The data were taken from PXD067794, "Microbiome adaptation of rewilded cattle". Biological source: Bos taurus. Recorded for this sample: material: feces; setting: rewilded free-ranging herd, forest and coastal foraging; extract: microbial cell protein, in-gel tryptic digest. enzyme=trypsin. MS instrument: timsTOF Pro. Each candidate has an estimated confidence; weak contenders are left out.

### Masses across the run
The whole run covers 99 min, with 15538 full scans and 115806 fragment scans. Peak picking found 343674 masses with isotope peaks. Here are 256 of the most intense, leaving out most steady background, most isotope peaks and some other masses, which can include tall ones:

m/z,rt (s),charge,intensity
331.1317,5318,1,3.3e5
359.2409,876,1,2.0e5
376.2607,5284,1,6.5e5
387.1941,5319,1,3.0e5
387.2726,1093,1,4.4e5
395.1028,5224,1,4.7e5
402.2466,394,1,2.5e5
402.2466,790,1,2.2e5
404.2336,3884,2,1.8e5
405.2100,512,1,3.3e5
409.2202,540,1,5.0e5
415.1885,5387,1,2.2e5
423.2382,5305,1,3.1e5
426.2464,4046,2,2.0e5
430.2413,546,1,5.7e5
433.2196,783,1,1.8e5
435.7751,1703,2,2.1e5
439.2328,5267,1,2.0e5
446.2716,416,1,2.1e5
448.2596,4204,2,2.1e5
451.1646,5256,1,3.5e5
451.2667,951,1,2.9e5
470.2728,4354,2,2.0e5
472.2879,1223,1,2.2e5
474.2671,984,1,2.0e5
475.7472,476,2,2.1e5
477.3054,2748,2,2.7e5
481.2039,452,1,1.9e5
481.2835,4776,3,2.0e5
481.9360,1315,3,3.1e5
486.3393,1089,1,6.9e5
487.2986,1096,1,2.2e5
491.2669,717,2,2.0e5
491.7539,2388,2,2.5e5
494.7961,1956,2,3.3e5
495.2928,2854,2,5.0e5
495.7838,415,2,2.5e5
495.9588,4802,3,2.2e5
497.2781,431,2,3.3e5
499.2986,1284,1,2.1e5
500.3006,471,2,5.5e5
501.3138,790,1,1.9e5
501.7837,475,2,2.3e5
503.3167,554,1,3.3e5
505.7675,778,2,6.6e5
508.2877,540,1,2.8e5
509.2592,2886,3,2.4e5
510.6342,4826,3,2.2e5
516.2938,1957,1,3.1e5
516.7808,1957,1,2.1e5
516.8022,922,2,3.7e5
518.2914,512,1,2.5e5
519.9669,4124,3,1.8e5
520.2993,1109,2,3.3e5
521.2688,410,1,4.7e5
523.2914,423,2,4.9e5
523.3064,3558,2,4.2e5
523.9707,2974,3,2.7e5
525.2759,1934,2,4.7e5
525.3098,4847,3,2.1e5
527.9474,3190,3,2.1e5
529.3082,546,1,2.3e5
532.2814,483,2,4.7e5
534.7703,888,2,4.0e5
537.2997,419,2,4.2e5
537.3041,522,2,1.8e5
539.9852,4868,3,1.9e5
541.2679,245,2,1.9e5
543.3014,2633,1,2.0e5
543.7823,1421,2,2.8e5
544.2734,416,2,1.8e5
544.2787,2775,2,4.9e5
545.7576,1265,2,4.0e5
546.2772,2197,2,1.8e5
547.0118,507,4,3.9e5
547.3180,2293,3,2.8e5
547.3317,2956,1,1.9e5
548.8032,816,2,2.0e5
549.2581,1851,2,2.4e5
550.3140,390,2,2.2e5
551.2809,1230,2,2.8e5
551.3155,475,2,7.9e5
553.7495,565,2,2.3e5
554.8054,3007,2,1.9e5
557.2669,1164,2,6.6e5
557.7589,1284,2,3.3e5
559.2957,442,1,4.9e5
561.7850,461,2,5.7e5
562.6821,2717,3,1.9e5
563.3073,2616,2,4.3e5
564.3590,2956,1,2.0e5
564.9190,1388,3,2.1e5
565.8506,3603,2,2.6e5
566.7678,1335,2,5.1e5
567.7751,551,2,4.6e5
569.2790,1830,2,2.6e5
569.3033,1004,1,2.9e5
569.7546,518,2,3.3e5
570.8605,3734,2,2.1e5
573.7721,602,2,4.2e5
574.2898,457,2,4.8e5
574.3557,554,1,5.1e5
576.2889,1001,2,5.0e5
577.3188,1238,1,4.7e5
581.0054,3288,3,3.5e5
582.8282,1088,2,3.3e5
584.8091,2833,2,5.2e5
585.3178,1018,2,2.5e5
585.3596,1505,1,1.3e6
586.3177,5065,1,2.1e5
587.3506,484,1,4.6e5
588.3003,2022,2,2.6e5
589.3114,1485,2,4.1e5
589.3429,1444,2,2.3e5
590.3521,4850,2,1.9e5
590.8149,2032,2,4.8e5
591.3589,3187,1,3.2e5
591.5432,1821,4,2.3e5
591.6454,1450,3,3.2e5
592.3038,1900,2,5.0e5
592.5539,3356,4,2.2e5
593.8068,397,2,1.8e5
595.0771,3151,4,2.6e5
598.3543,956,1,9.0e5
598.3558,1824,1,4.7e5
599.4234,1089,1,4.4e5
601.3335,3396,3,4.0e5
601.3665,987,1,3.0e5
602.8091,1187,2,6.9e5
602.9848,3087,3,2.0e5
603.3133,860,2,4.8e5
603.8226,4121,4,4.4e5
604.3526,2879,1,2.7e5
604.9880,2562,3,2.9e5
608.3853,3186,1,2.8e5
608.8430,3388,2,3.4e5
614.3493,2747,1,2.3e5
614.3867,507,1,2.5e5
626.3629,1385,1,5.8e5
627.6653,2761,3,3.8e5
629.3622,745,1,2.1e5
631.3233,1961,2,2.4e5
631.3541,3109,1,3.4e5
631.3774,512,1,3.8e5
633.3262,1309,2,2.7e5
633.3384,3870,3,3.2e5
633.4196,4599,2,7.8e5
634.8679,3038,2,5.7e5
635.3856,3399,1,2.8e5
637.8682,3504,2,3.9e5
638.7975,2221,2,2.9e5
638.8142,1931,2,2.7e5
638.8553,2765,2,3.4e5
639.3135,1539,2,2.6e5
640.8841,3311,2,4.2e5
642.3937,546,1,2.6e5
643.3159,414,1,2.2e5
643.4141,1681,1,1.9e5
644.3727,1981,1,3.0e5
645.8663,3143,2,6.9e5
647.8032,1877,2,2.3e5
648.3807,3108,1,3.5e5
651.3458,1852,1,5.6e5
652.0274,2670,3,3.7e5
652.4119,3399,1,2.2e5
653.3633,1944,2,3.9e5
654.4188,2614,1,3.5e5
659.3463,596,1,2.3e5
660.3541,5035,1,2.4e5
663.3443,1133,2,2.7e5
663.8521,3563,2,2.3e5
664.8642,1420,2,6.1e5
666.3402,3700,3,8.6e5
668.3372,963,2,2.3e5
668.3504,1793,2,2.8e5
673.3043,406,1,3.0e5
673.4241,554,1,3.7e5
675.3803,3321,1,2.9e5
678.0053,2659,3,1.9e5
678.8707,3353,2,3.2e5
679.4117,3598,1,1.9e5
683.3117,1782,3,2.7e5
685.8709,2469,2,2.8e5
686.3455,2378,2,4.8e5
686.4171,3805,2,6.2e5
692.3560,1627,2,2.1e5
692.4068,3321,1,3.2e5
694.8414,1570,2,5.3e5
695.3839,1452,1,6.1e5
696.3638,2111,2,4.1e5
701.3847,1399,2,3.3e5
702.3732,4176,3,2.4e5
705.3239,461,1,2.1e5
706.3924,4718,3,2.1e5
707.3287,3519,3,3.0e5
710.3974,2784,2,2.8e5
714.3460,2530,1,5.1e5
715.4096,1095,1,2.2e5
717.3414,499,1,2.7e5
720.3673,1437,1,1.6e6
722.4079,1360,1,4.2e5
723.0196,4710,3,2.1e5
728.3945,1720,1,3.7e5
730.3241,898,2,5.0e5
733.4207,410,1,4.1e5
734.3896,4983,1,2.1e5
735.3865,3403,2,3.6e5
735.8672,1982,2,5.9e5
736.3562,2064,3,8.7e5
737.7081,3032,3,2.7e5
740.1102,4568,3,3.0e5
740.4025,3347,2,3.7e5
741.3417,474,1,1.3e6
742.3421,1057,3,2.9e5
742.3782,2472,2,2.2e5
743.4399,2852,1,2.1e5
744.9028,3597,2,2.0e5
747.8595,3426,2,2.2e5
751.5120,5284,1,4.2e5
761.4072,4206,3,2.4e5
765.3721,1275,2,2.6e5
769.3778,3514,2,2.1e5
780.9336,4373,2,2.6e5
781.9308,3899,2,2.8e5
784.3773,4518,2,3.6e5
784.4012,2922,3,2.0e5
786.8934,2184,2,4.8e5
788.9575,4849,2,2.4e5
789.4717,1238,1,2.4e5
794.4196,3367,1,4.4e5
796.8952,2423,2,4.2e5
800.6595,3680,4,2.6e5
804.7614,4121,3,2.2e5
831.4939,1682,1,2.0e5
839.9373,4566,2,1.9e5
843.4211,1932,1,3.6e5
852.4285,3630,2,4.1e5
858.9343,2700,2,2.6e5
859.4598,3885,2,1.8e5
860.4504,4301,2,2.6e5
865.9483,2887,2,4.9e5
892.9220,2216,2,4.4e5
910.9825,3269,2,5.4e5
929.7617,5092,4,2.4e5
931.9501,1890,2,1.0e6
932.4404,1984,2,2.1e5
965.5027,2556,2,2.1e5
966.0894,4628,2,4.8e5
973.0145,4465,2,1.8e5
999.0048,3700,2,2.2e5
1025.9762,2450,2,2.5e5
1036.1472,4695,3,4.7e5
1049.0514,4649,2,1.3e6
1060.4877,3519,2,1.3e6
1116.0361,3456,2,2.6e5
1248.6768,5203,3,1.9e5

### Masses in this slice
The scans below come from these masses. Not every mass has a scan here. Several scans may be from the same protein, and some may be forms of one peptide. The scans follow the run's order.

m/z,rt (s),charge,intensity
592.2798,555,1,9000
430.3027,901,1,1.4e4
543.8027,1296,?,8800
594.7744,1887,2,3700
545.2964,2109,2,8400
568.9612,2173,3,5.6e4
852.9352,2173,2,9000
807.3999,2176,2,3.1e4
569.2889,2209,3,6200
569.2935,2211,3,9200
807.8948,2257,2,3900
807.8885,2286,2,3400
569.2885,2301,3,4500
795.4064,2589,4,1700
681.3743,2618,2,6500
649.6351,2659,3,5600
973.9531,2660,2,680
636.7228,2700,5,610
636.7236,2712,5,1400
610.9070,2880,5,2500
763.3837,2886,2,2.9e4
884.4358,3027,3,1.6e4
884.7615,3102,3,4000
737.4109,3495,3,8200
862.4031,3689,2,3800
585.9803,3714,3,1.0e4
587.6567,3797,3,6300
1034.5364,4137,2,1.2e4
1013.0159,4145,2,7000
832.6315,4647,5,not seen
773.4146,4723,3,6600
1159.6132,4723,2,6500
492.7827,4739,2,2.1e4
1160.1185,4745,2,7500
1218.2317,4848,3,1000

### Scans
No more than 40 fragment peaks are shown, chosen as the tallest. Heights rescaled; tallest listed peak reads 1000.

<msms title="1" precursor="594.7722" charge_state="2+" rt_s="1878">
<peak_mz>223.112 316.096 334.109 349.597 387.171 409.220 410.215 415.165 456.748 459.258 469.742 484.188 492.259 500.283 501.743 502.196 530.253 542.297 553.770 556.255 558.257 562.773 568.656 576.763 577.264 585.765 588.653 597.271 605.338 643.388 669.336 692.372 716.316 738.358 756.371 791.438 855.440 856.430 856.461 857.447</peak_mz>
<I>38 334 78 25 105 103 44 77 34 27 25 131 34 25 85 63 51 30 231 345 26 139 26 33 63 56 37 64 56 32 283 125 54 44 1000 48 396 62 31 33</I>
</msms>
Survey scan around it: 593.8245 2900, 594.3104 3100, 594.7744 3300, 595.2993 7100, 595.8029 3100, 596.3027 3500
Possible peptides:
- EGM[Oxidation]VSIM[Oxidation]SFR	confident, 99%
Protein: Complement C5 (C5, F1MY85)
Peak identities: 316.096: b3-H2O, 334.109: b3, 409.220: y3, 415.165: b4-H2O, 469.742: y8-CH4SO²⁺, 492.259: y4-CH4SO, 501.743: y8²⁺, 502.196: b5-H2O, 530.253: y9²⁺, 556.255: y4, 562.773: p-CH4SO²⁺, 585.765: p-H2O²⁺, 605.338: y5-CH4SO, 669.336: y5, 692.372: y6-CH4SO, 738.358: y6-H2O, 756.371: y6, 791.438: y7-CH4SO, 855.440: y7

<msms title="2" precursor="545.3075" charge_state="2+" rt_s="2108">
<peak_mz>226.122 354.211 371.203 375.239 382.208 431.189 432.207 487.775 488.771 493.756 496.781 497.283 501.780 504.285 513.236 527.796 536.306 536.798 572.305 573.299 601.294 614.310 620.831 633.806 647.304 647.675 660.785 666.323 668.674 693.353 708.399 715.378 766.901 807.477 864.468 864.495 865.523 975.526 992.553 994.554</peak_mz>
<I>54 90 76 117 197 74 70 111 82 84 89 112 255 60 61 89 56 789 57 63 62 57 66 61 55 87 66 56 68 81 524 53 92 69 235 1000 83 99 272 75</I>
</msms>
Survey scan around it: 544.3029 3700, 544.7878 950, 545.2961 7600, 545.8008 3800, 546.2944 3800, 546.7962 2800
Possible peptides:
- PQGVYGIISR	confident, 99%
Protein: Complement C5 (C5, F1MY85)
Peak identities: 226.122: b2, 375.239: y3, 382.208: b4, 487.775: y9-H2O²⁺, 496.781: y9²⁺, 536.306: p-H2O²⁺, 536.798: p-NH3²⁺, 708.399: y6, 715.378: b7, 807.477: y7, 864.495: y8, 975.526: y9-NH3, 992.553: y9

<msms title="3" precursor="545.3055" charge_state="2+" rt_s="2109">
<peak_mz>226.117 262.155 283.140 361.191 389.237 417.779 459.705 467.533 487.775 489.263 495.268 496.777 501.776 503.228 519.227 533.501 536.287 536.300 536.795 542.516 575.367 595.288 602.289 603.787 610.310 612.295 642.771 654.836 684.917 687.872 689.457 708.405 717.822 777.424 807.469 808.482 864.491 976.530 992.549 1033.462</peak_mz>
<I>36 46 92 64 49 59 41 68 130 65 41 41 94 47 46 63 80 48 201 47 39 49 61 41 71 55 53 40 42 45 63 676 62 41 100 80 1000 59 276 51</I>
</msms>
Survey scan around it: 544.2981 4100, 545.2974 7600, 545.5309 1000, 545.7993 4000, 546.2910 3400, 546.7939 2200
The same precursor as scan 2 and at about the same time. Shared peaks include scan 2's b2, y6, y7, y8, y9 and y9²⁺.
Possible peptides:
- PQGVYGIISR	confident, 99%
Protein: Complement C5 (C5, F1MY85)
Peak identities: 226.117: b2, 283.140: b3, 487.775: y9-H2O²⁺, 496.777: y9²⁺, 536.300: p-H2O²⁺, 536.795: p-NH3²⁺, 602.289: b6, 708.405: y6, 807.469: y7, 864.491: y8, 992.549: y9

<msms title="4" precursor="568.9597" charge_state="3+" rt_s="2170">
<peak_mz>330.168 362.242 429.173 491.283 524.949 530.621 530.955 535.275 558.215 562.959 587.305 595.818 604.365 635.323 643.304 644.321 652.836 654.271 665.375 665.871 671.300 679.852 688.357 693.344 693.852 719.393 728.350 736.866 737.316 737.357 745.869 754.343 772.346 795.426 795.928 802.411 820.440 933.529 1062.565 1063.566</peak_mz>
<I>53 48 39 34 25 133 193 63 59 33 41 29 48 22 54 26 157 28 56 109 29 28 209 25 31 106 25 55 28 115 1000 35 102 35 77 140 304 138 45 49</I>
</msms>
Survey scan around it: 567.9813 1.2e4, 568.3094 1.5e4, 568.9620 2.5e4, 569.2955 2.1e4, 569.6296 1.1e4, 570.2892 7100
Possible peptides:
- TLDANQEITDLESKK	confident, 99%
Protein: Complement C5 (C5, F1MY85)
Peak identities: 330.168: b3, 362.242: y3, 429.173: int(DANQ), 491.283: y4, 535.275: y14³⁺, 562.959: p-H2O³⁺, 587.305: y10-NH3²⁺, 595.818: y10²⁺, 604.365: y5, 643.304: b6, 644.321: y11-NH3²⁺, 652.836: y11²⁺, 679.852: y12-NH3²⁺, 688.357: y12²⁺, 719.393: y6, 736.866: y13-H2O²⁺, 737.357: y13-NH3²⁺, 745.869: y13²⁺, 754.343: b7-H2O, 772.346: b7, 802.411: y14²⁺, 820.440: y7, 933.529: y8, 1062.565: y9, 1063.566: y9 13C

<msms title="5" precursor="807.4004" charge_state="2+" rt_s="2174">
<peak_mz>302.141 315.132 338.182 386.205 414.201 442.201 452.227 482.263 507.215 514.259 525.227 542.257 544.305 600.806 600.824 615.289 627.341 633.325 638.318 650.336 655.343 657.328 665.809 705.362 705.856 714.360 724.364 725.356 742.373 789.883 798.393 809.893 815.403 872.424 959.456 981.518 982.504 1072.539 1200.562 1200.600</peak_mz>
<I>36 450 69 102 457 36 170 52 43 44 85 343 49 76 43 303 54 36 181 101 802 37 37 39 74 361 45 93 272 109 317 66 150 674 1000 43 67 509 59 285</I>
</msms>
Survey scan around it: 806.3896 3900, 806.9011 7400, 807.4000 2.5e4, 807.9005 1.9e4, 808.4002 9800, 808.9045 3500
Possible peptides:
- GEQVQLSGTVYNYR	confident, 99%
Protein: Complement C5 (C5, F1MY85)
Peak identities: 315.132: b3, 338.182: y2, 386.205: a4, 414.201: b4, 452.227: y3, 514.259: a5, 525.227: b5-NH3, 542.257: b5, 600.806: y10²⁺, 615.289: y4, 638.318: b6-NH3, 650.336: y11²⁺, 655.343: b6, 705.362: y12-H2O²⁺, 705.856: y12-NH3²⁺, 714.360: y5, 724.364: b7-H2O, 725.356: b7-NH3, 742.373: b7, 798.393: p-H2O²⁺, 815.403: y6, 872.424: y7, 959.456: y8, 981.518: b10-H2O, 1072.539: y9, 1200.600: y10

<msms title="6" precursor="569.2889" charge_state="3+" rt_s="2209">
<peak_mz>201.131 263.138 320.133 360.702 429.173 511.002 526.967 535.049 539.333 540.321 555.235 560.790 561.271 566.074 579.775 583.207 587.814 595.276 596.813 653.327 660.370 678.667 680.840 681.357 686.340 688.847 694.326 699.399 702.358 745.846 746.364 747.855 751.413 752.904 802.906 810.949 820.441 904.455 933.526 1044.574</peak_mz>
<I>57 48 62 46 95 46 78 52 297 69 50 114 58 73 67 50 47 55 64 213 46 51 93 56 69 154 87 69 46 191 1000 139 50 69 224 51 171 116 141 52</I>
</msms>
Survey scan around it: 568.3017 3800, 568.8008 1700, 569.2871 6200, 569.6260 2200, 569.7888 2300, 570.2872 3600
Possible peptides:
- TLDAN[Deamidated]QEITDLESKK	tentative, 45%
- TLDANQ[Deamidated]EITDLESKK	tentative, 45%
Protein: Complement C5 (C5, F1MY85)
Peak identities, assuming the first: 653.327: y11²⁺, 688.847: y12²⁺, 702.358: y6-NH3, 746.364: y13²⁺, 802.906: y14²⁺, 820.441: y7, 933.526: y8

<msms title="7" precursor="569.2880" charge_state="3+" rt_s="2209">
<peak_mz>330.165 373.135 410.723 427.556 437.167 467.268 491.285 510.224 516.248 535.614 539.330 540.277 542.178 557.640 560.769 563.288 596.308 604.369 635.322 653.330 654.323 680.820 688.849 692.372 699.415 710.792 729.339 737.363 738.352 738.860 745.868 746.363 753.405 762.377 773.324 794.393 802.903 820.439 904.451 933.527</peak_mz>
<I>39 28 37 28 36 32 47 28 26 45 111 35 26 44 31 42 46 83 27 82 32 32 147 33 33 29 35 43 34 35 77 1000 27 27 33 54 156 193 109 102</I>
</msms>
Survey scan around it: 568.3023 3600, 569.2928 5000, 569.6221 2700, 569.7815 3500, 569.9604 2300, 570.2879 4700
Against scan 4, the neutral mass is about 0.98 Da heavier. Shared peaks include that scan's b3, y4, y5, y7 and y8. Shifted by that mass, divided by the ion's charge: scan 4's b7 to 773.324, y10²⁺ to 596.308, y11²⁺ to 653.330, y12²⁺ to 688.849, y13²⁺ to 746.363.
Possible peptides:
- TLDANQ[Deamidated]EITDLESKK	fairly confident, 90%
- TLDAN[Deamidated]QEITDLESKK	doubtful, 10%
Protein: Complement C5 (C5, F1MY85)
Peak identities, assuming the first: 330.165: b3, 373.135: int(NQ[Deamidated]E), 410.723: y7²⁺, 467.268: y8²⁺, 491.285: y4, 563.288: p-H2O³⁺, 596.308: y10²⁺, 604.369: y5, 653.330: y11²⁺, 688.849: y12²⁺, 737.363: y13-H2O²⁺, 746.363: y13²⁺, 773.324: b7, 794.393: y14-NH3²⁺, 802.903: y14²⁺, 820.439: y7, 933.527: y8

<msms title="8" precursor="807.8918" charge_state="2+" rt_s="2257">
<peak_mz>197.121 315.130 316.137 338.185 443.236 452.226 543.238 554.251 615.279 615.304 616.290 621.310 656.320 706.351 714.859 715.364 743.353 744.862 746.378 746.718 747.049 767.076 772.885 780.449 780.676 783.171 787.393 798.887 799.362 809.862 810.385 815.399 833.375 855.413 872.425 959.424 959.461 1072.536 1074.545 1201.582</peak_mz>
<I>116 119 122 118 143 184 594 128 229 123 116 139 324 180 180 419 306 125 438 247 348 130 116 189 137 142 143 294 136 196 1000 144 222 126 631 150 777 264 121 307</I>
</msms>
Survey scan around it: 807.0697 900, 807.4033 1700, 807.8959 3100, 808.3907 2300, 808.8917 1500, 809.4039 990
Compared with scan 5, this peptide measures about 0.98 Da heavier. Recurring here: scan 5's b3, y2, y3, y4, y6, y7, y8 and y9. Shifted by that mass: that scan's b5 to 543.238, b6 to 656.320, b7 to 743.353, y10 to 1201.582.
Possible peptides:
- GEQVQ[Deamidated]LSGTVYNYR	confident, 99%
Protein: Complement C5 (C5, F1MY85)
Peak identities: 315.130: b3, 338.185: y2, 452.226: y3, 543.238: b5, 615.279: y4, 656.320: b6, 706.351: y12-NH3²⁺, 714.859: y12²⁺, 715.364: a7, 743.353: b7, 798.887: p-H2O²⁺, 815.399: y6, 855.413: y7-NH3, 872.425: y7, 959.461: y8, 1072.536: y9, 1201.582: y10

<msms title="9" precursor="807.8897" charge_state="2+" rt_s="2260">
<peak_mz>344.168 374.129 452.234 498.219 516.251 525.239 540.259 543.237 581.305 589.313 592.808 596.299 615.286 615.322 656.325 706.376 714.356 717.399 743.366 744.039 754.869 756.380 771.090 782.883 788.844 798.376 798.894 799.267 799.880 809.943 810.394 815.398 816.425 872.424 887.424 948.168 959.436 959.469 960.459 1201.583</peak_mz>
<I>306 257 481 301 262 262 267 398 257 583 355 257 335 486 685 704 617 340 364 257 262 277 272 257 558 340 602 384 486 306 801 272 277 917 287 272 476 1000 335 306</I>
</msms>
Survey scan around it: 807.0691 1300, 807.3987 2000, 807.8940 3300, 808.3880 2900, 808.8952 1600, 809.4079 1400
Same precursor as scan 8 and at about the same time. The peaks in common include that scan's b6, b7, y3, y4, y6, y7, y8 and y10.
Possible peptides:
- GEQVQ[Deamidated]LSGTVYNYR	fairly confident, 90%
- GEQ[Deamidated]VQLSGTVYNYR	doubtful, 5%
Protein: Complement C5 (C5, F1MY85)
Peak identities, assuming the first: 452.234: y3, 525.239: b5-H2O, 543.237: b5, 615.286: y4, 656.325: b6, 714.356: y5, 743.366: b7, 798.376: y6-NH3, 798.894: p-H2O²⁺, 815.398: y6, 872.424: y7, 959.469: y8, 1201.583: y10

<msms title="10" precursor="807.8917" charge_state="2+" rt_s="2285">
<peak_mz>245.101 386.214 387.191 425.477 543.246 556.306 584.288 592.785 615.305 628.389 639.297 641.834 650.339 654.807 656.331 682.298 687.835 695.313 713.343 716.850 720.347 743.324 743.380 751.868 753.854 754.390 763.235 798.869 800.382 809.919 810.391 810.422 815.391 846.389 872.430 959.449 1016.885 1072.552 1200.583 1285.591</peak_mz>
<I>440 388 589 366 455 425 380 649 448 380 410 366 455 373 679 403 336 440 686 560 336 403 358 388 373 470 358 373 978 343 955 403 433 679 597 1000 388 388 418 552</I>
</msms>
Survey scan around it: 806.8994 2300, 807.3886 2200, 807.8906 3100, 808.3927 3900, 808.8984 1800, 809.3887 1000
Same precursor as scan 8 and at about the same time. A modification may sit on another residue here, which would move the fragments between the two sites. Recurring here: scan 8's b5, b6, y6, y7, y8 and y9.
Possible peptides:
- GEQ[Deamidated]VQLSGTVYNYR	tentative, 55%
- GEQVQ[Deamidated]LSGTVYNYR	doubtful, 10%
Protein: Complement C5 (C5, F1MY85), if the peptide is right
Peak identities, assuming the first: 543.246: b5, 639.297: b6-NH3, 641.834: y11-NH3²⁺, 650.339: y11²⁺, 656.331: b6, 800.382: b8, 815.391: y6, 872.430: y7, 959.449: y8, 1072.552: y9, 1200.583: y10

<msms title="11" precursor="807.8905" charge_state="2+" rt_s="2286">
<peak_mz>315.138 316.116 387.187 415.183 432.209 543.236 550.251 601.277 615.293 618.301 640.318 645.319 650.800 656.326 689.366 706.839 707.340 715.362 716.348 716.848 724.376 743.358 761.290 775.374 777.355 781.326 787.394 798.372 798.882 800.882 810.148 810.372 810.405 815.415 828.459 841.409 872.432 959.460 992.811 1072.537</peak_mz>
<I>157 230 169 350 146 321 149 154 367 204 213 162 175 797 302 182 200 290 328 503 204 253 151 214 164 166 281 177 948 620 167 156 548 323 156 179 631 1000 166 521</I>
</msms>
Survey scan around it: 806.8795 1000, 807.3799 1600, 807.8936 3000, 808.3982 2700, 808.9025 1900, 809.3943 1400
Same precursor as scan 9 and at about the same time. A modification may sit on another residue here, which would move the fragments between the two sites. Shared peaks include that scan's b5, b6, b7, y4, y6, y7 and y8.
Possible peptides:
- GEQ[Deamidated]VQLSGTVYNYR	fairly confident, 95%
Protein: Complement C5 (C5, F1MY85)
Peak identities: 316.116: b3, 387.187: a4, 415.183: b4, 543.236: b5, 615.293: y4, 656.326: b6, 715.362: a7, 743.358: b7, 798.372: y6-NH3, 798.882: p-H2O²⁺, 815.415: y6, 872.432: y7, 959.460: y8, 1072.537: y9

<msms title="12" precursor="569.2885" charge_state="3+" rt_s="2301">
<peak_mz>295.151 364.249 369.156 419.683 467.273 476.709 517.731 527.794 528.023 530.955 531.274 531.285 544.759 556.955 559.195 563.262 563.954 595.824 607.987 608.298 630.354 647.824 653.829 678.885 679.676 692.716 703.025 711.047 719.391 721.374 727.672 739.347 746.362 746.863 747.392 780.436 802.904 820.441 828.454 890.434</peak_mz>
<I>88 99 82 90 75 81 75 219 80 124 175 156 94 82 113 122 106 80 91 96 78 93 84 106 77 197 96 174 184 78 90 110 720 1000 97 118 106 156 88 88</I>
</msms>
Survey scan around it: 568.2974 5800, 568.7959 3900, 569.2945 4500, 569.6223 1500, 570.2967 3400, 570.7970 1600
The same precursor as scan 7, but 2 min later. A modification may sit on another residue here, which would move the fragments between the two sites. Shared peaks include that scan's y7, y13²⁺ and y14²⁺.
Possible peptides:
- TLDAN[Deamidated]QEITDLESKK	tentative, 60%
- TLDANQ[Deamidated]EITDLESKK	doubtful, 30%
Protein: Complement C5 (C5, F1MY85)
Peak identities, assuming the first: 719.391: y6, 746.362: y13²⁺, 746.863: y13²⁺ 13C, 802.904: y14²⁺, 820.441: y7

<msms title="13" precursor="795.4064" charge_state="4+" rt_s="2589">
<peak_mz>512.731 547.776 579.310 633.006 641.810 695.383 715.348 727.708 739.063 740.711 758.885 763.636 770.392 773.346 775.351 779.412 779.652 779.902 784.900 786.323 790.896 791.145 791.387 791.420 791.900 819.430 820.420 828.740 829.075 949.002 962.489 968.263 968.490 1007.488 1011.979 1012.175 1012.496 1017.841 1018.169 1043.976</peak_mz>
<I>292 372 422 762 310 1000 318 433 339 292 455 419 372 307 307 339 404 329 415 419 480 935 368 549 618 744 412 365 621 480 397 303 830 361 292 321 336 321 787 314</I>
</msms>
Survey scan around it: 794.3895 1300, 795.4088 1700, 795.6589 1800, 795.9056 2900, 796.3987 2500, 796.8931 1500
Possible peptides:
- KM[Oxidation]PVTYDNGFLFIHTDKPVYTPHQSVK	tentative, 60%
Protein: Complement C5 (C5, F1MY85), if the peptide is right
Peak identities: 633.006: y16³⁺, 641.810: b11²⁺, 695.383: y6, 715.348: b12²⁺, 740.711: b19³⁺, 779.412: y7-NH3, 790.896: p-H2O⁴⁺, 791.145: p-NH3⁴⁺, 828.740: b21³⁺, 829.075: b21³⁺ 13C, 949.002: y16²⁺, 968.490: y25³⁺, 1012.496: b17²⁺

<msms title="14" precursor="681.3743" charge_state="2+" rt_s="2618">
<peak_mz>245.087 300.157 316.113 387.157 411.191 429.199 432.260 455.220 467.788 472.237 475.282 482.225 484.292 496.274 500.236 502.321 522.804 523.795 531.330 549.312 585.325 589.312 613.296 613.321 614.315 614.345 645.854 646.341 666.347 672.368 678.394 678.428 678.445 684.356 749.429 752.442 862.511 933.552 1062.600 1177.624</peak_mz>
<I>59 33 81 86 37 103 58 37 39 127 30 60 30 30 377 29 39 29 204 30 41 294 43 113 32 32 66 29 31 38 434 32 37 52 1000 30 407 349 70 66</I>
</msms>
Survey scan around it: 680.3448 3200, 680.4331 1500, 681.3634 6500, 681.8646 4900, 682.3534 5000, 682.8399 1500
Possible peptides:
- EDALALAREVFK	leaning, 75%
Peak identities: 300.157: int(DAL), 316.113: b3, 411.191: b4-H2O, 429.199: b4, 472.237: a5, 482.225: b5-H2O, 500.236: b5, 585.325: a6, 613.321: b6, 666.347: b7-H2O, 672.368: p-H2O²⁺, 678.394: y5, 684.356: b7, 749.429: y6, 862.511: y7, 933.552: y8

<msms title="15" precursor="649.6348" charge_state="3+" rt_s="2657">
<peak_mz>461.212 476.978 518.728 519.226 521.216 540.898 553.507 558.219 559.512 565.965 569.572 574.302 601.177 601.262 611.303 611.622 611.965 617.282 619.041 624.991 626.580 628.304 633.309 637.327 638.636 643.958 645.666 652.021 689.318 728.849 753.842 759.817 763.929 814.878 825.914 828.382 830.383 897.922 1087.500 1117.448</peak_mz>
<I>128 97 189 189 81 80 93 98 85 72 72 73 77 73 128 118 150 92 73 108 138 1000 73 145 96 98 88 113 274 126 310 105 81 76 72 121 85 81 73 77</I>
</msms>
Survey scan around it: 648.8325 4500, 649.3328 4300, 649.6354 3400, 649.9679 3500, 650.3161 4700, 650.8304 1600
Possible peptides:
- DRSQRYDDLIDEFM[Oxidation]K	fairly confident, 90%
Protein: Malic enzyme (ME2, A0A3Q1MWG7)
Peak identities: 461.212: b7²⁺, 518.728: b8²⁺, 519.226: b8²⁺ 13C, 628.304: p-CH4SO³⁺, 643.958: p-NH3³⁺, 689.318: b11²⁺, 753.842: b12²⁺

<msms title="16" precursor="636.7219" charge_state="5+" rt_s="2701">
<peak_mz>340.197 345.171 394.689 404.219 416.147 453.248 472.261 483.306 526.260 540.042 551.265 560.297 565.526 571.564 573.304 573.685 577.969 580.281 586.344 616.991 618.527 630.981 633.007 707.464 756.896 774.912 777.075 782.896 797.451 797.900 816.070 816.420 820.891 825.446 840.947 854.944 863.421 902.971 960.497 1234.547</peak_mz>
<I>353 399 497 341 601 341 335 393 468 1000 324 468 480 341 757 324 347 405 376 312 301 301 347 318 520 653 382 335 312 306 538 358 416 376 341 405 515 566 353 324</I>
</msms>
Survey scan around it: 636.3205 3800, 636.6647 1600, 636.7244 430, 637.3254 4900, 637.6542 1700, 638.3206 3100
Possible peptides: none found

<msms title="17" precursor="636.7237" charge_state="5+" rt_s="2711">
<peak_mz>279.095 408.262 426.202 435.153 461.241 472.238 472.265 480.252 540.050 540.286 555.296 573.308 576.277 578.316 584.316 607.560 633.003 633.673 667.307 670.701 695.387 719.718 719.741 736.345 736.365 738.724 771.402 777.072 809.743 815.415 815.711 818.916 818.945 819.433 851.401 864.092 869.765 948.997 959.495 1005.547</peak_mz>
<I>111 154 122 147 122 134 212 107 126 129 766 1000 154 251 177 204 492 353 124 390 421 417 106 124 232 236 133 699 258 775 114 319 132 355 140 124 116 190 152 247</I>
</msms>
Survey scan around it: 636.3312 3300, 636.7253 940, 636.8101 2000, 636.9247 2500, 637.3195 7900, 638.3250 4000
Possible peptides:
- KM[Oxidation]PVTYDN[Deamidated]GFLFIHTDKPVYTPHQSVK	leaning, 75%
- KMP[Oxidation]VTYDN[Deamidated]GFLFIHTDKPVYTPHQSVK	doubtful, 5%
Protein: Complement C5 (C5, F1MY85), if the peptide is right
Peak identities, assuming the first: 408.262: b4-CH4SO, 426.202: b7²⁺, 435.153: int(DN[Deamidated]GF), 461.241: int(PVTY), 472.265: b4, 480.252: y8²⁺, 555.296: b5-H2O, 573.308: b5, 578.316: y10²⁺, 633.003: y16³⁺, 670.701: y17³⁺, 695.387: y6, 719.718: y18³⁺, 736.365: b6, 738.724: y19³⁺, 777.072: y20³⁺, 815.415: y21³⁺, 818.916: y14²⁺, 851.401: b7, 869.765: y22³⁺, 948.997: y16²⁺, 959.495: y8, 1005.547: y17²⁺

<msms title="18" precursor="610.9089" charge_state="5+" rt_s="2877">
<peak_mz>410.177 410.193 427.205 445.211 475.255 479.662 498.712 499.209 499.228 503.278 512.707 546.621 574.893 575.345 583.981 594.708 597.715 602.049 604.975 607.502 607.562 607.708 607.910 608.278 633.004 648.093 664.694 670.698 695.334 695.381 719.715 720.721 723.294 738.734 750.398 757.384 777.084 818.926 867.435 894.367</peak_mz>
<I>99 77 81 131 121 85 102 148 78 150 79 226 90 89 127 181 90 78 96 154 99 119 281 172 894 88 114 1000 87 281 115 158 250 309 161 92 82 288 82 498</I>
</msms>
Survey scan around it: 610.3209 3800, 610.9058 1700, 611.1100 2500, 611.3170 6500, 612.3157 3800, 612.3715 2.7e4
Possible peptides:
- M[Oxidation]PVTYDNGFLFIHTDKPVYTPHQSVK	fairly confident, 90%
Protein: Complement C5 (C5, F1MY85)
Peak identities: 427.205: b4-H2O, 445.211: b4, 499.228: int(YTPH), 583.981: y15³⁺, 607.502: p-NH3⁵⁺, 607.708: p-NH3⁵⁺ 13C, 607.910: p-NH3⁵⁺ 13C2, 608.278: b5, 633.004: y16³⁺, 670.698: y17³⁺, 695.381: y6, 719.715: y18³⁺, 723.294: b6, 738.734: y19³⁺, 750.398: y13²⁺, 818.926: y14²⁺, 894.367: b8

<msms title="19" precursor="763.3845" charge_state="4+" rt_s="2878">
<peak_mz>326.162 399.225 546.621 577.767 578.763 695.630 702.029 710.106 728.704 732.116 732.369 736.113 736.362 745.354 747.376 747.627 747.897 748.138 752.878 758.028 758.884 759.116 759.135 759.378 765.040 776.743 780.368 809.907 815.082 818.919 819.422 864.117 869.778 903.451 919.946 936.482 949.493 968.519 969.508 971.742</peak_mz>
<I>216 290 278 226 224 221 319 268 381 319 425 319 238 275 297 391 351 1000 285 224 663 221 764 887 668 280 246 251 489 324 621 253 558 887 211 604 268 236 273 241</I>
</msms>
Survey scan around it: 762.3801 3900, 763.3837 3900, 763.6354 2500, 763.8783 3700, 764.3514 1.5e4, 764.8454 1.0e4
Possible peptides:
- M[Oxidation]PVTYDNGFLFIHTDKPVYTPHQSVK	tentative, 60%
Protein: Complement C5 (C5, F1MY85), if the peptide is right
Peak identities: 758.884: p-H2O⁴⁺, 759.135: p-NH3⁴⁺, 776.743: y20³⁺, 809.907: y14-H2O²⁺, 815.082: y21³⁺, 818.919: y14²⁺, 819.422: y14²⁺ 13C

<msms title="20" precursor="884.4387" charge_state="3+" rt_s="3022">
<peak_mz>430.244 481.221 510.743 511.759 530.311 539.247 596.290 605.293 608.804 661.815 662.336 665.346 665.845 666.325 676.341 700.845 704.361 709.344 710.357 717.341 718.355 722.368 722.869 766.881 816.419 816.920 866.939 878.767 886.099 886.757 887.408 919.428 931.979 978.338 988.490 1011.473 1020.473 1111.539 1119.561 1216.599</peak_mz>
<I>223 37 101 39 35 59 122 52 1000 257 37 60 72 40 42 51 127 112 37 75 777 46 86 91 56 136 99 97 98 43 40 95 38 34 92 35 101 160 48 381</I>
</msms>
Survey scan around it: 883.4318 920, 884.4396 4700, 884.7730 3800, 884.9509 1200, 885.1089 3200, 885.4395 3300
Possible peptides:
- DKLSDSAYQSINIPVTQDM[Oxidation]VPSAR	fairly confident, 90%
Protein: Complement C5 (C5, F1MY85)
Peak identities: 430.244: y4, 510.743: y9²⁺, 539.247: b10-H2O²⁺, 608.804: y11²⁺, 661.815: b12²⁺, 665.346: y12²⁺, 665.845: y12²⁺ 13C, 676.341: y6, 709.344: b13-H2O²⁺, 717.341: b7, 718.355: b13²⁺, 722.368: y13²⁺, 766.881: b14²⁺, 816.419: b15²⁺, 866.939: b16²⁺, 878.767: p-NH3³⁺, 919.428: y8, 988.490: b18²⁺, 1020.473: y9, 1111.539: b20²⁺, 1119.561: y10, 1216.599: y11

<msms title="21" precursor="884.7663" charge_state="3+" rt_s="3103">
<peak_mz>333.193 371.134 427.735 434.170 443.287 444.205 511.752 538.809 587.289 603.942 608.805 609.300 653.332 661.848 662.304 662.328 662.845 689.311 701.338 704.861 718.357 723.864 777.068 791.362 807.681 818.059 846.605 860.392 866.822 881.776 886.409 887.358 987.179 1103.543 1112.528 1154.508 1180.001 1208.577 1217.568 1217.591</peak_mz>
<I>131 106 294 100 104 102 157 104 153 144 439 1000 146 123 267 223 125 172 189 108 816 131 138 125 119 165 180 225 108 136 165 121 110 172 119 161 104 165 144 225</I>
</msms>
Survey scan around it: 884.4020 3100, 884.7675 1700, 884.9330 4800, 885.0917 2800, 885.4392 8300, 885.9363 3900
Possible peptides: not identified

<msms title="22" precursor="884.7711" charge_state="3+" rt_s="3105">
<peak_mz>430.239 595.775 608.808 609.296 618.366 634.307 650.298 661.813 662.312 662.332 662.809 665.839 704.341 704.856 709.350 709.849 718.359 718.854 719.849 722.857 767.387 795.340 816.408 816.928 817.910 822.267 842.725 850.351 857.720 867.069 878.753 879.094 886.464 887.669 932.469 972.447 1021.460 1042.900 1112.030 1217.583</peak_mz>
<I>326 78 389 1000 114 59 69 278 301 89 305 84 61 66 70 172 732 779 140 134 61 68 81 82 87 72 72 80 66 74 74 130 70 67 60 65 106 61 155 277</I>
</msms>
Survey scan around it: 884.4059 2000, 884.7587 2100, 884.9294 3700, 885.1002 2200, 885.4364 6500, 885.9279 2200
Relative to scan 20, the neutral mass is about 1.00 Da heavier. The peaks in common include scan 20's b12²⁺, b13²⁺, b15²⁺ and y4. Shifted by that mass, divided by the ion's charge: that scan's b20²⁺ to 1112.030, y9 to 1021.460, y11 to 1217.583, y11²⁺ to 609.296, y12²⁺ to 665.839.
Possible peptides:
- DKLSDSAYQSINIPVTQ[Deamidated]DM[Oxidation]VPSAR	tentative, 55%
Protein: Complement C5 (C5, F1MY85), if the peptide is right
Peak identities: 430.239: y4, 609.296: y11²⁺, 661.813: b12²⁺, 662.312: b12²⁺ 13C, 662.809: b12²⁺ 13C2, 665.839: y12²⁺, 709.350: b13-H2O²⁺, 709.849: b13-NH3²⁺, 718.359: b13²⁺, 718.854: b13²⁺ 13C, 722.857: y13²⁺, 816.408: b15²⁺, 878.753: p-H2O³⁺, 879.094: p-NH3³⁺, 1021.460: y9, 1112.030: b20²⁺, 1217.583: y11

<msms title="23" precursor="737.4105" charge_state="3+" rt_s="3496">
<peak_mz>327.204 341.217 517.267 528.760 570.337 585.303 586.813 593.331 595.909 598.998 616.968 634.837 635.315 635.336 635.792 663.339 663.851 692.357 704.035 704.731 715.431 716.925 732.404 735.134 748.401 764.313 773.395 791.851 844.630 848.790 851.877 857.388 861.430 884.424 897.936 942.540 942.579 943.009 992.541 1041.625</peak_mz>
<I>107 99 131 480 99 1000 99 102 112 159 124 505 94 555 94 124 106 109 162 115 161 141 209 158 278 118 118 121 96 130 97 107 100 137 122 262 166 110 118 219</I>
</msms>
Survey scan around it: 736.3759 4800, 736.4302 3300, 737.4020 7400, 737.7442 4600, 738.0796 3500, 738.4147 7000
Possible peptides:
- VQVKDSFDHLVGGIPVTLSAK	fairly confident, 90%
Protein: Complement C5 (C5, F1MY85)
Peak identities: 327.204: b3, 528.760: b9²⁺, 585.303: b10²⁺, 634.837: b11²⁺, 635.336: b11²⁺ 13C, 715.431: y7, 748.401: b14²⁺, 1041.625: y11

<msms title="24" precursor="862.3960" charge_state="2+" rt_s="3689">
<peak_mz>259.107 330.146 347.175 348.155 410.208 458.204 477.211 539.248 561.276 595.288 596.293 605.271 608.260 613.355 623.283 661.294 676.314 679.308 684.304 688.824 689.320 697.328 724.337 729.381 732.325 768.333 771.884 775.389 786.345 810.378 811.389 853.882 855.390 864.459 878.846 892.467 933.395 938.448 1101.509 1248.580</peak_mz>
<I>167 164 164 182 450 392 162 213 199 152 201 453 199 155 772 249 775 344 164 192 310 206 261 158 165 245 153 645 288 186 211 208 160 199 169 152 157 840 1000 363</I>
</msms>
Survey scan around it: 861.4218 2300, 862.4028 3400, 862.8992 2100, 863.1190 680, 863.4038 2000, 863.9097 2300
Possible peptides:
- EFAQFYYVDELDGK	confident, 99%
Protein: SEA domain-containing protein (LOC101902689, A0AAA9TL21)
Peak identities: 259.107: b2-H2O, 330.146: b3-H2O, 348.155: b3, 458.204: b4-H2O, 595.288: a5, 605.271: b5-H2O, 623.283: b5, 676.314: y6, 688.824: y11²⁺, 689.320: y11²⁺ 13C, 724.337: y12²⁺, 768.333: b6-H2O, 775.389: y7, 786.345: b6, 853.882: p-NH3²⁺, 938.448: y8, 1101.509: y9, 1248.580: y10

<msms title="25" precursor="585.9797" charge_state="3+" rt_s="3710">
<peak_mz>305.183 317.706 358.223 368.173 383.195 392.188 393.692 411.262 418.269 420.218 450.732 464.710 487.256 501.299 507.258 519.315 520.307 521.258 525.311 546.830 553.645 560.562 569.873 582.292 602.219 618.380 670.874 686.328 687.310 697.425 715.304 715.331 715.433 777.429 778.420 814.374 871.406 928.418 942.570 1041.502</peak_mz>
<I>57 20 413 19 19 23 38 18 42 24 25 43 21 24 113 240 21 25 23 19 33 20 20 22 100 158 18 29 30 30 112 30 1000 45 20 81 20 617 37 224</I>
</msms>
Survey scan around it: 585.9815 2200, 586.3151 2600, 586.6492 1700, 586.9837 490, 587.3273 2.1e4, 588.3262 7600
Possible peptides:
- DSFDHLVGGIPVTLSAK	confident, 99%
Protein: Complement C5 (C5, F1MY85)
Peak identities: 305.183: y3, 358.223: y7²⁺, 411.262: int(IPVT), 418.269: y4, 464.710: b9²⁺, 501.299: y5-H2O, 519.315: y5, 521.258: b10²⁺, 602.219: b5, 618.380: y6, 687.310: a6, 697.425: y7-H2O, 715.304: b6, 715.433: y7, 777.429: y15²⁺, 814.374: b7, 871.406: b8, 928.418: b9, 942.570: y10, 1041.502: b10

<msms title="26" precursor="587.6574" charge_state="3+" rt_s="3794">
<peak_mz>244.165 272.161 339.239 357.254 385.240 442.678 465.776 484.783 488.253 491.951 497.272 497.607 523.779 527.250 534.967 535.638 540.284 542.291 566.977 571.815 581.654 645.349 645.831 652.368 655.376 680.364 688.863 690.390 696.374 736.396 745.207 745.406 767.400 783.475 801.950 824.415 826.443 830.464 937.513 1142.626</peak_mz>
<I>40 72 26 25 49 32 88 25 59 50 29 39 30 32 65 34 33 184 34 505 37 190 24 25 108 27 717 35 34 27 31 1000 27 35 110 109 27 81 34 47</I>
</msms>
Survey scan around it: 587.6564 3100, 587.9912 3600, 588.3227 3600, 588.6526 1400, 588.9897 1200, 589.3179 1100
Possible peptides:
- TGIISFPDFKIPSNPK	confident, 99%
Protein: Complement C5 (C5, F1MY85)
Peak identities: 244.165: y2, 272.161: b3, 339.239: int(KIP), 385.240: b4, 465.776: y8²⁺, 488.253: int(PDFK), 497.272: y13³⁺, 497.607: y13³⁺ 13C, 534.967: y14³⁺, 542.291: y5, 571.815: y10²⁺, 581.654: p-H2O³⁺, 645.349: y11²⁺, 655.376: y6, 680.364: y12-NH3²⁺, 688.863: y12²⁺, 736.396: y13-H2O²⁺, 745.406: y13²⁺, 783.475: y7, 801.950: y14²⁺, 830.464: y15²⁺, 1142.626: y10

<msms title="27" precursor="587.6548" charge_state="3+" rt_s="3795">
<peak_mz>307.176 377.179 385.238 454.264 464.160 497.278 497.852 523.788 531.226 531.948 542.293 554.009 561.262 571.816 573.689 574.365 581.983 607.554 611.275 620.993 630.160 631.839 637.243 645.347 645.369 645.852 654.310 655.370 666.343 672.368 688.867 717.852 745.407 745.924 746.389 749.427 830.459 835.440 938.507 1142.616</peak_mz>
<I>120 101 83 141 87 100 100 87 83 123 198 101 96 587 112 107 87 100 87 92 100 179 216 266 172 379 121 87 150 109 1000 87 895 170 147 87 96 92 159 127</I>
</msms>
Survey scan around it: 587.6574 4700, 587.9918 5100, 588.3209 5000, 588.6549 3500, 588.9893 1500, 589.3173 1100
The same precursor as scan 26 and at about the same time. Recurring here: scan 26's y5, y6, y10, y10²⁺, y11²⁺, y12²⁺, y13²⁺ and y15²⁺.
Possible peptides:
- TGIISFPDFKIPSNPK	fairly confident, 90%
Protein: Complement C5 (C5, F1MY85)
Peak identities: 385.238: b4, 454.264: b5-H2O, 542.293: y5, 571.816: y10²⁺, 581.983: p-NH3³⁺, 645.347: y11²⁺, 645.852: y11²⁺ 13C, 655.370: y6, 688.867: y12²⁺, 745.407: y13²⁺, 830.459: y15²⁺, 1142.616: y10

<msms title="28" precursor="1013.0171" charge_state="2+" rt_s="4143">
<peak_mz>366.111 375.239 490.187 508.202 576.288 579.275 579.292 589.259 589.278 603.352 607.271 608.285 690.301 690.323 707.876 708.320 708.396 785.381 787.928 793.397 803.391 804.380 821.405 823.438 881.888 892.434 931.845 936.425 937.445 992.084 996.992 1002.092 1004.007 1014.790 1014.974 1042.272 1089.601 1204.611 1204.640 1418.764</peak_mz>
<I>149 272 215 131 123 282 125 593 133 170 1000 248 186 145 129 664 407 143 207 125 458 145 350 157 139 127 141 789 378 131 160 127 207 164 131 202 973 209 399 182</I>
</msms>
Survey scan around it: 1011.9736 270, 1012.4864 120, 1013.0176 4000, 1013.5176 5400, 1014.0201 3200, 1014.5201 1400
Possible peptides:
- ESYAGVTLDPQGVYGIISR	confident, 99%
Protein: Complement C5 (C5, F1MY85)
Peak identities: 375.239: y3, 490.187: b5-H2O, 508.202: b5, 579.275: a6, 589.259: b6-H2O, 607.271: b6, 690.301: b7-H2O, 708.320: b7, 708.396: y6, 787.928: y15²⁺, 803.391: b8-H2O, 821.405: b8, 823.438: y16²⁺, 936.425: b9, 1004.007: p-H2O²⁺, 1089.601: y10, 1204.640: y11, 1418.764: y13

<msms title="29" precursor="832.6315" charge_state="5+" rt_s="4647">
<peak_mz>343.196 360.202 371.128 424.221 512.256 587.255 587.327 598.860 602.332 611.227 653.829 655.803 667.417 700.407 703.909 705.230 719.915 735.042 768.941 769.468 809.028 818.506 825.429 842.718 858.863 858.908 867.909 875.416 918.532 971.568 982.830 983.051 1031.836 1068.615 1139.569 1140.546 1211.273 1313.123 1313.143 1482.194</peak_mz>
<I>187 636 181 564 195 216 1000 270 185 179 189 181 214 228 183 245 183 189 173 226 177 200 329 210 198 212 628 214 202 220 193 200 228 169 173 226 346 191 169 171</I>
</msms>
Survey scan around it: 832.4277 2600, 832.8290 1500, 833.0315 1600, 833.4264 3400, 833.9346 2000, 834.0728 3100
Possible peptides:
- IESHQEAFAHSAPESLPDTFEEAVNILKPSAIIGVAGAGR	fairly confident, 90%
Protein: Malic enzyme (ME2, A0A3Q1MWG7)
Peak identities: 360.202: y4, 587.327: y7, 598.860: y13²⁺, 700.407: y8, 818.506: y17²⁺, 858.908: b16-H2O²⁺, 867.909: b16²⁺, 918.532: y19²⁺, 971.568: y11, 983.051: y20²⁺, 1068.615: y12, 1482.194: b27²⁺

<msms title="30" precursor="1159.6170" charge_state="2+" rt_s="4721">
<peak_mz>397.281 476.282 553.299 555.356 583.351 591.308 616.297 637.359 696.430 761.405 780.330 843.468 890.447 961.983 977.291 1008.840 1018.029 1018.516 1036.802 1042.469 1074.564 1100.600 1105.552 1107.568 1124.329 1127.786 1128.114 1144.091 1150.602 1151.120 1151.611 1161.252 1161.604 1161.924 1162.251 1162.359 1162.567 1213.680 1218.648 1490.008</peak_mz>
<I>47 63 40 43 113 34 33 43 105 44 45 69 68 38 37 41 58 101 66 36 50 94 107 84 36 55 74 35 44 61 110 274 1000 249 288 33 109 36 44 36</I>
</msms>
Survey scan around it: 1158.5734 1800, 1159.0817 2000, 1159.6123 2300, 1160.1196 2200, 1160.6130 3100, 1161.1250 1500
Possible peptides:
- GLLIGEIM[Oxidation]SAVLSQEGIDSLTR	confident, 99%
Protein: Complement C5 (C5, F1MY85)
Peak identities: 397.281: b4, 476.282: y4, 583.351: b6, 591.308: y5, 696.430: b7, 761.405: y7, 843.468: b8, 890.447: y8, 1018.029: y19²⁺, 1018.516: y9, 1074.564: y20²⁺, 1100.600: b11, 1105.552: y10, 1150.602: p-H2O²⁺, 1151.120: p-NH3²⁺, 1213.680: b12, 1218.648: y11

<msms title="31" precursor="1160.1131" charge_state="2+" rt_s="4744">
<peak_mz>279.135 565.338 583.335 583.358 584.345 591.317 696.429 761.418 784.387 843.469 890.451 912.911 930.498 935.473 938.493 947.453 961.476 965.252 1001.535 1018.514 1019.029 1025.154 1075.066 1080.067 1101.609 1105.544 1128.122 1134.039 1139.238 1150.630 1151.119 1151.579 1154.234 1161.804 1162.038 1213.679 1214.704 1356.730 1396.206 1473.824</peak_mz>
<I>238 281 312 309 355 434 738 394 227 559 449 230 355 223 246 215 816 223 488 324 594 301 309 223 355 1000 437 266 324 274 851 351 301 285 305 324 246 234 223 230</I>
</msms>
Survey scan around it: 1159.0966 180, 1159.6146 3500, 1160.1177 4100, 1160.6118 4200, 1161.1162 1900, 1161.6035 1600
Possible peptides:
- GLLIGEIM[Oxidation]SAVLSQEGIDSLTR isolated at M+1	fairly confident, 90%
Protein: Complement C5 (C5, F1MY85)
Peak identities: 565.338: b6-H2O, 583.335: b6, 591.317: y5, 696.429: b7, 761.418: y7, 843.469: b8, 890.451: y8, 930.498: b9, 961.476: y18²⁺, 1001.535: b10, 1018.514: y9, 1105.544: y10, 1150.630: p-H2O²⁺, 1151.119: p-NH3²⁺, 1213.679: b12

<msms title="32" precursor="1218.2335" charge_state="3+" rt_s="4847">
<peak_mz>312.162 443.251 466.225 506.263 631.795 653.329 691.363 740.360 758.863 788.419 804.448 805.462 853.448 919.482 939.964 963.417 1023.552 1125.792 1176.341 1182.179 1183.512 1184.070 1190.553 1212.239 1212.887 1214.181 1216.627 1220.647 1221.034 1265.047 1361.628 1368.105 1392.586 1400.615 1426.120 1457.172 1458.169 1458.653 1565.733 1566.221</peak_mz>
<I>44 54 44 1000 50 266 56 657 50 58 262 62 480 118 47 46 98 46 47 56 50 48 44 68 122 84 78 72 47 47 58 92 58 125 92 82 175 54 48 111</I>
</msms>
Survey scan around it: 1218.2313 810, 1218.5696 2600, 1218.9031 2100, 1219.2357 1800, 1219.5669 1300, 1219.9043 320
Possible peptides:
- ETVLTFIDPEGSEVDM[Oxidation]VEENDYTGIISFPDFK	fairly confident, 90%
Protein: Complement C5 (C5, F1MY85)
Peak identities: 443.251: b4, 506.263: y4, 653.329: y5, 691.363: b6, 740.360: y6, 758.863: y13²⁺, 804.448: b7, 853.448: y7, 919.482: b8, 1023.552: y9, 1212.239: p-H2O³⁺

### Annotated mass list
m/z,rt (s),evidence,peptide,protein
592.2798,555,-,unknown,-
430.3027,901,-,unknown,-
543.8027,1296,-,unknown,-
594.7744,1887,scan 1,EGM[Oxidation]VSIM[Oxidation]SFR,Complement C5 (F1MY85)
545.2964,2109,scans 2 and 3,PQGVYGIISR,Complement C5 (F1MY85)
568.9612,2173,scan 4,TLDANQEITDLESKK,Complement C5 (F1MY85)
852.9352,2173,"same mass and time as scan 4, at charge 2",TLDANQEITDLESKK,Complement C5 (F1MY85)
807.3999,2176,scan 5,GEQVQLSGTVYNYR,Complement C5 (F1MY85)
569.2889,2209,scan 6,TLDAN[Deamidated]QEITDLESKK (site uncertain),Complement C5 (F1MY85)
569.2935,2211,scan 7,TLDANQ[Deamidated]EITDLESKK (site uncertain),Complement C5 (F1MY85)
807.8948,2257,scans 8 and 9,GEQVQ[Deamidated]LSGTVYNYR,Complement C5 (F1MY85)
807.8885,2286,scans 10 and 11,GEQ[Deamidated]VQLSGTVYNYR,Complement C5 (F1MY85)
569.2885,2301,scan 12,TLDAN[Deamidated]QEITDLESKK (site uncertain),Complement C5 (F1MY85)
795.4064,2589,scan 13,KM[Oxidation]PVTYDNGFLFIHTDKPVYTPHQSVK (uncertain),"Complement C5 (F1MY85), if the peptide is right"
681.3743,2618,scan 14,EDALALAREVFK (uncertain),-
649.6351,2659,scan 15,DRSQRYDDLIDEFM[Oxidation]K,ME2
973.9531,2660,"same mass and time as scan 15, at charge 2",DRSQRYDDLIDEFM[Oxidation]K,ME2
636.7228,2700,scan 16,unknown,-
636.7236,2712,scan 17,KM[Oxidation]PVTYDN[Deamidated]GFLFIHTDKPVYTPHQSVK (uncertain),"Complement C5 (F1MY85), if the peptide is right"
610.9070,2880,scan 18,M[Oxidation]PVTYDNGFLFIHTDKPVYTPHQSVK,Complement C5 (F1MY85)
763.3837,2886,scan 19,M[Oxidation]PVTYDNGFLFIHTDKPVYTPHQSVK (uncertain),"Complement C5 (F1MY85), if the peptide is right"
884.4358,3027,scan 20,DKLSDSAYQSINIPVTQDM[Oxidation]VPSAR,Complement C5 (F1MY85)
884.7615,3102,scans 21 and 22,DKLSDSAYQSINIPVTQ[Deamidated]DM[Oxidation]VPSAR (uncertain),"Complement C5 (F1MY85), if the peptide is right"
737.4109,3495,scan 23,VQVKDSFDHLVGGIPVTLSAK,Complement C5 (F1MY85)
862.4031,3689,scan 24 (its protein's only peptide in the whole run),EFAQFYYVDELDGK,SEA domain-containing protein (A0AAA9TL21) (rests on one peptide)
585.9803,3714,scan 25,DSFDHLVGGIPVTLSAK,Complement C5 (F1MY85)
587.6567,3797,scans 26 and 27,TGIISFPDFKIPSNPK,Complement C5 (F1MY85)
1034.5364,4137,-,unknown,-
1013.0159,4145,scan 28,ESYAGVTLDPQGVYGIISR,Complement C5 (F1MY85)
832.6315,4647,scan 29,IESHQEAFAHSAPESLPDTFEEAVNILKPSAIIGVAGAGR,ME2
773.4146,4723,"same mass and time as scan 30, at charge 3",GLLIGEIM[Oxidation]SAVLSQEGIDSLTR,Complement C5 (F1MY85)
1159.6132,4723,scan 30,GLLIGEIM[Oxidation]SAVLSQEGIDSLTR,Complement C5 (F1MY85)
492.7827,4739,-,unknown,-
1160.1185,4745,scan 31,GLLIGEIM[Oxidation]SAVLSQEGIDSLTR isolated at M+1,Complement C5 (F1MY85)
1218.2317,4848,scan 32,ETVLTFIDPEGSEVDM[Oxidation]VEENDYTGIISFPDFK,Complement C5 (F1MY85)

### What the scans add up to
- Scans 1, 2, 3, 4, 5, 6, 7, 8, 9, 11, 12, 18, 20, 23, 25, 26, 27, 28, 30, 31 and 32: 12 peptides of Complement C5 (C5, F1MY85). These scans cover residues 117-142, 158-195, 373-408, 516-539, 836-849, 937-955, 981-1002 and 1051-1060 of its 1677 residues. Scans 10, 13, 17, 19 and 22 may belong here too.
- Scans 15 and 29: 2 peptides of Malic enzyme (ME2, A0A3Q1MWG7). These scans cover residues 263-277 and 395-434 of its 621 residues.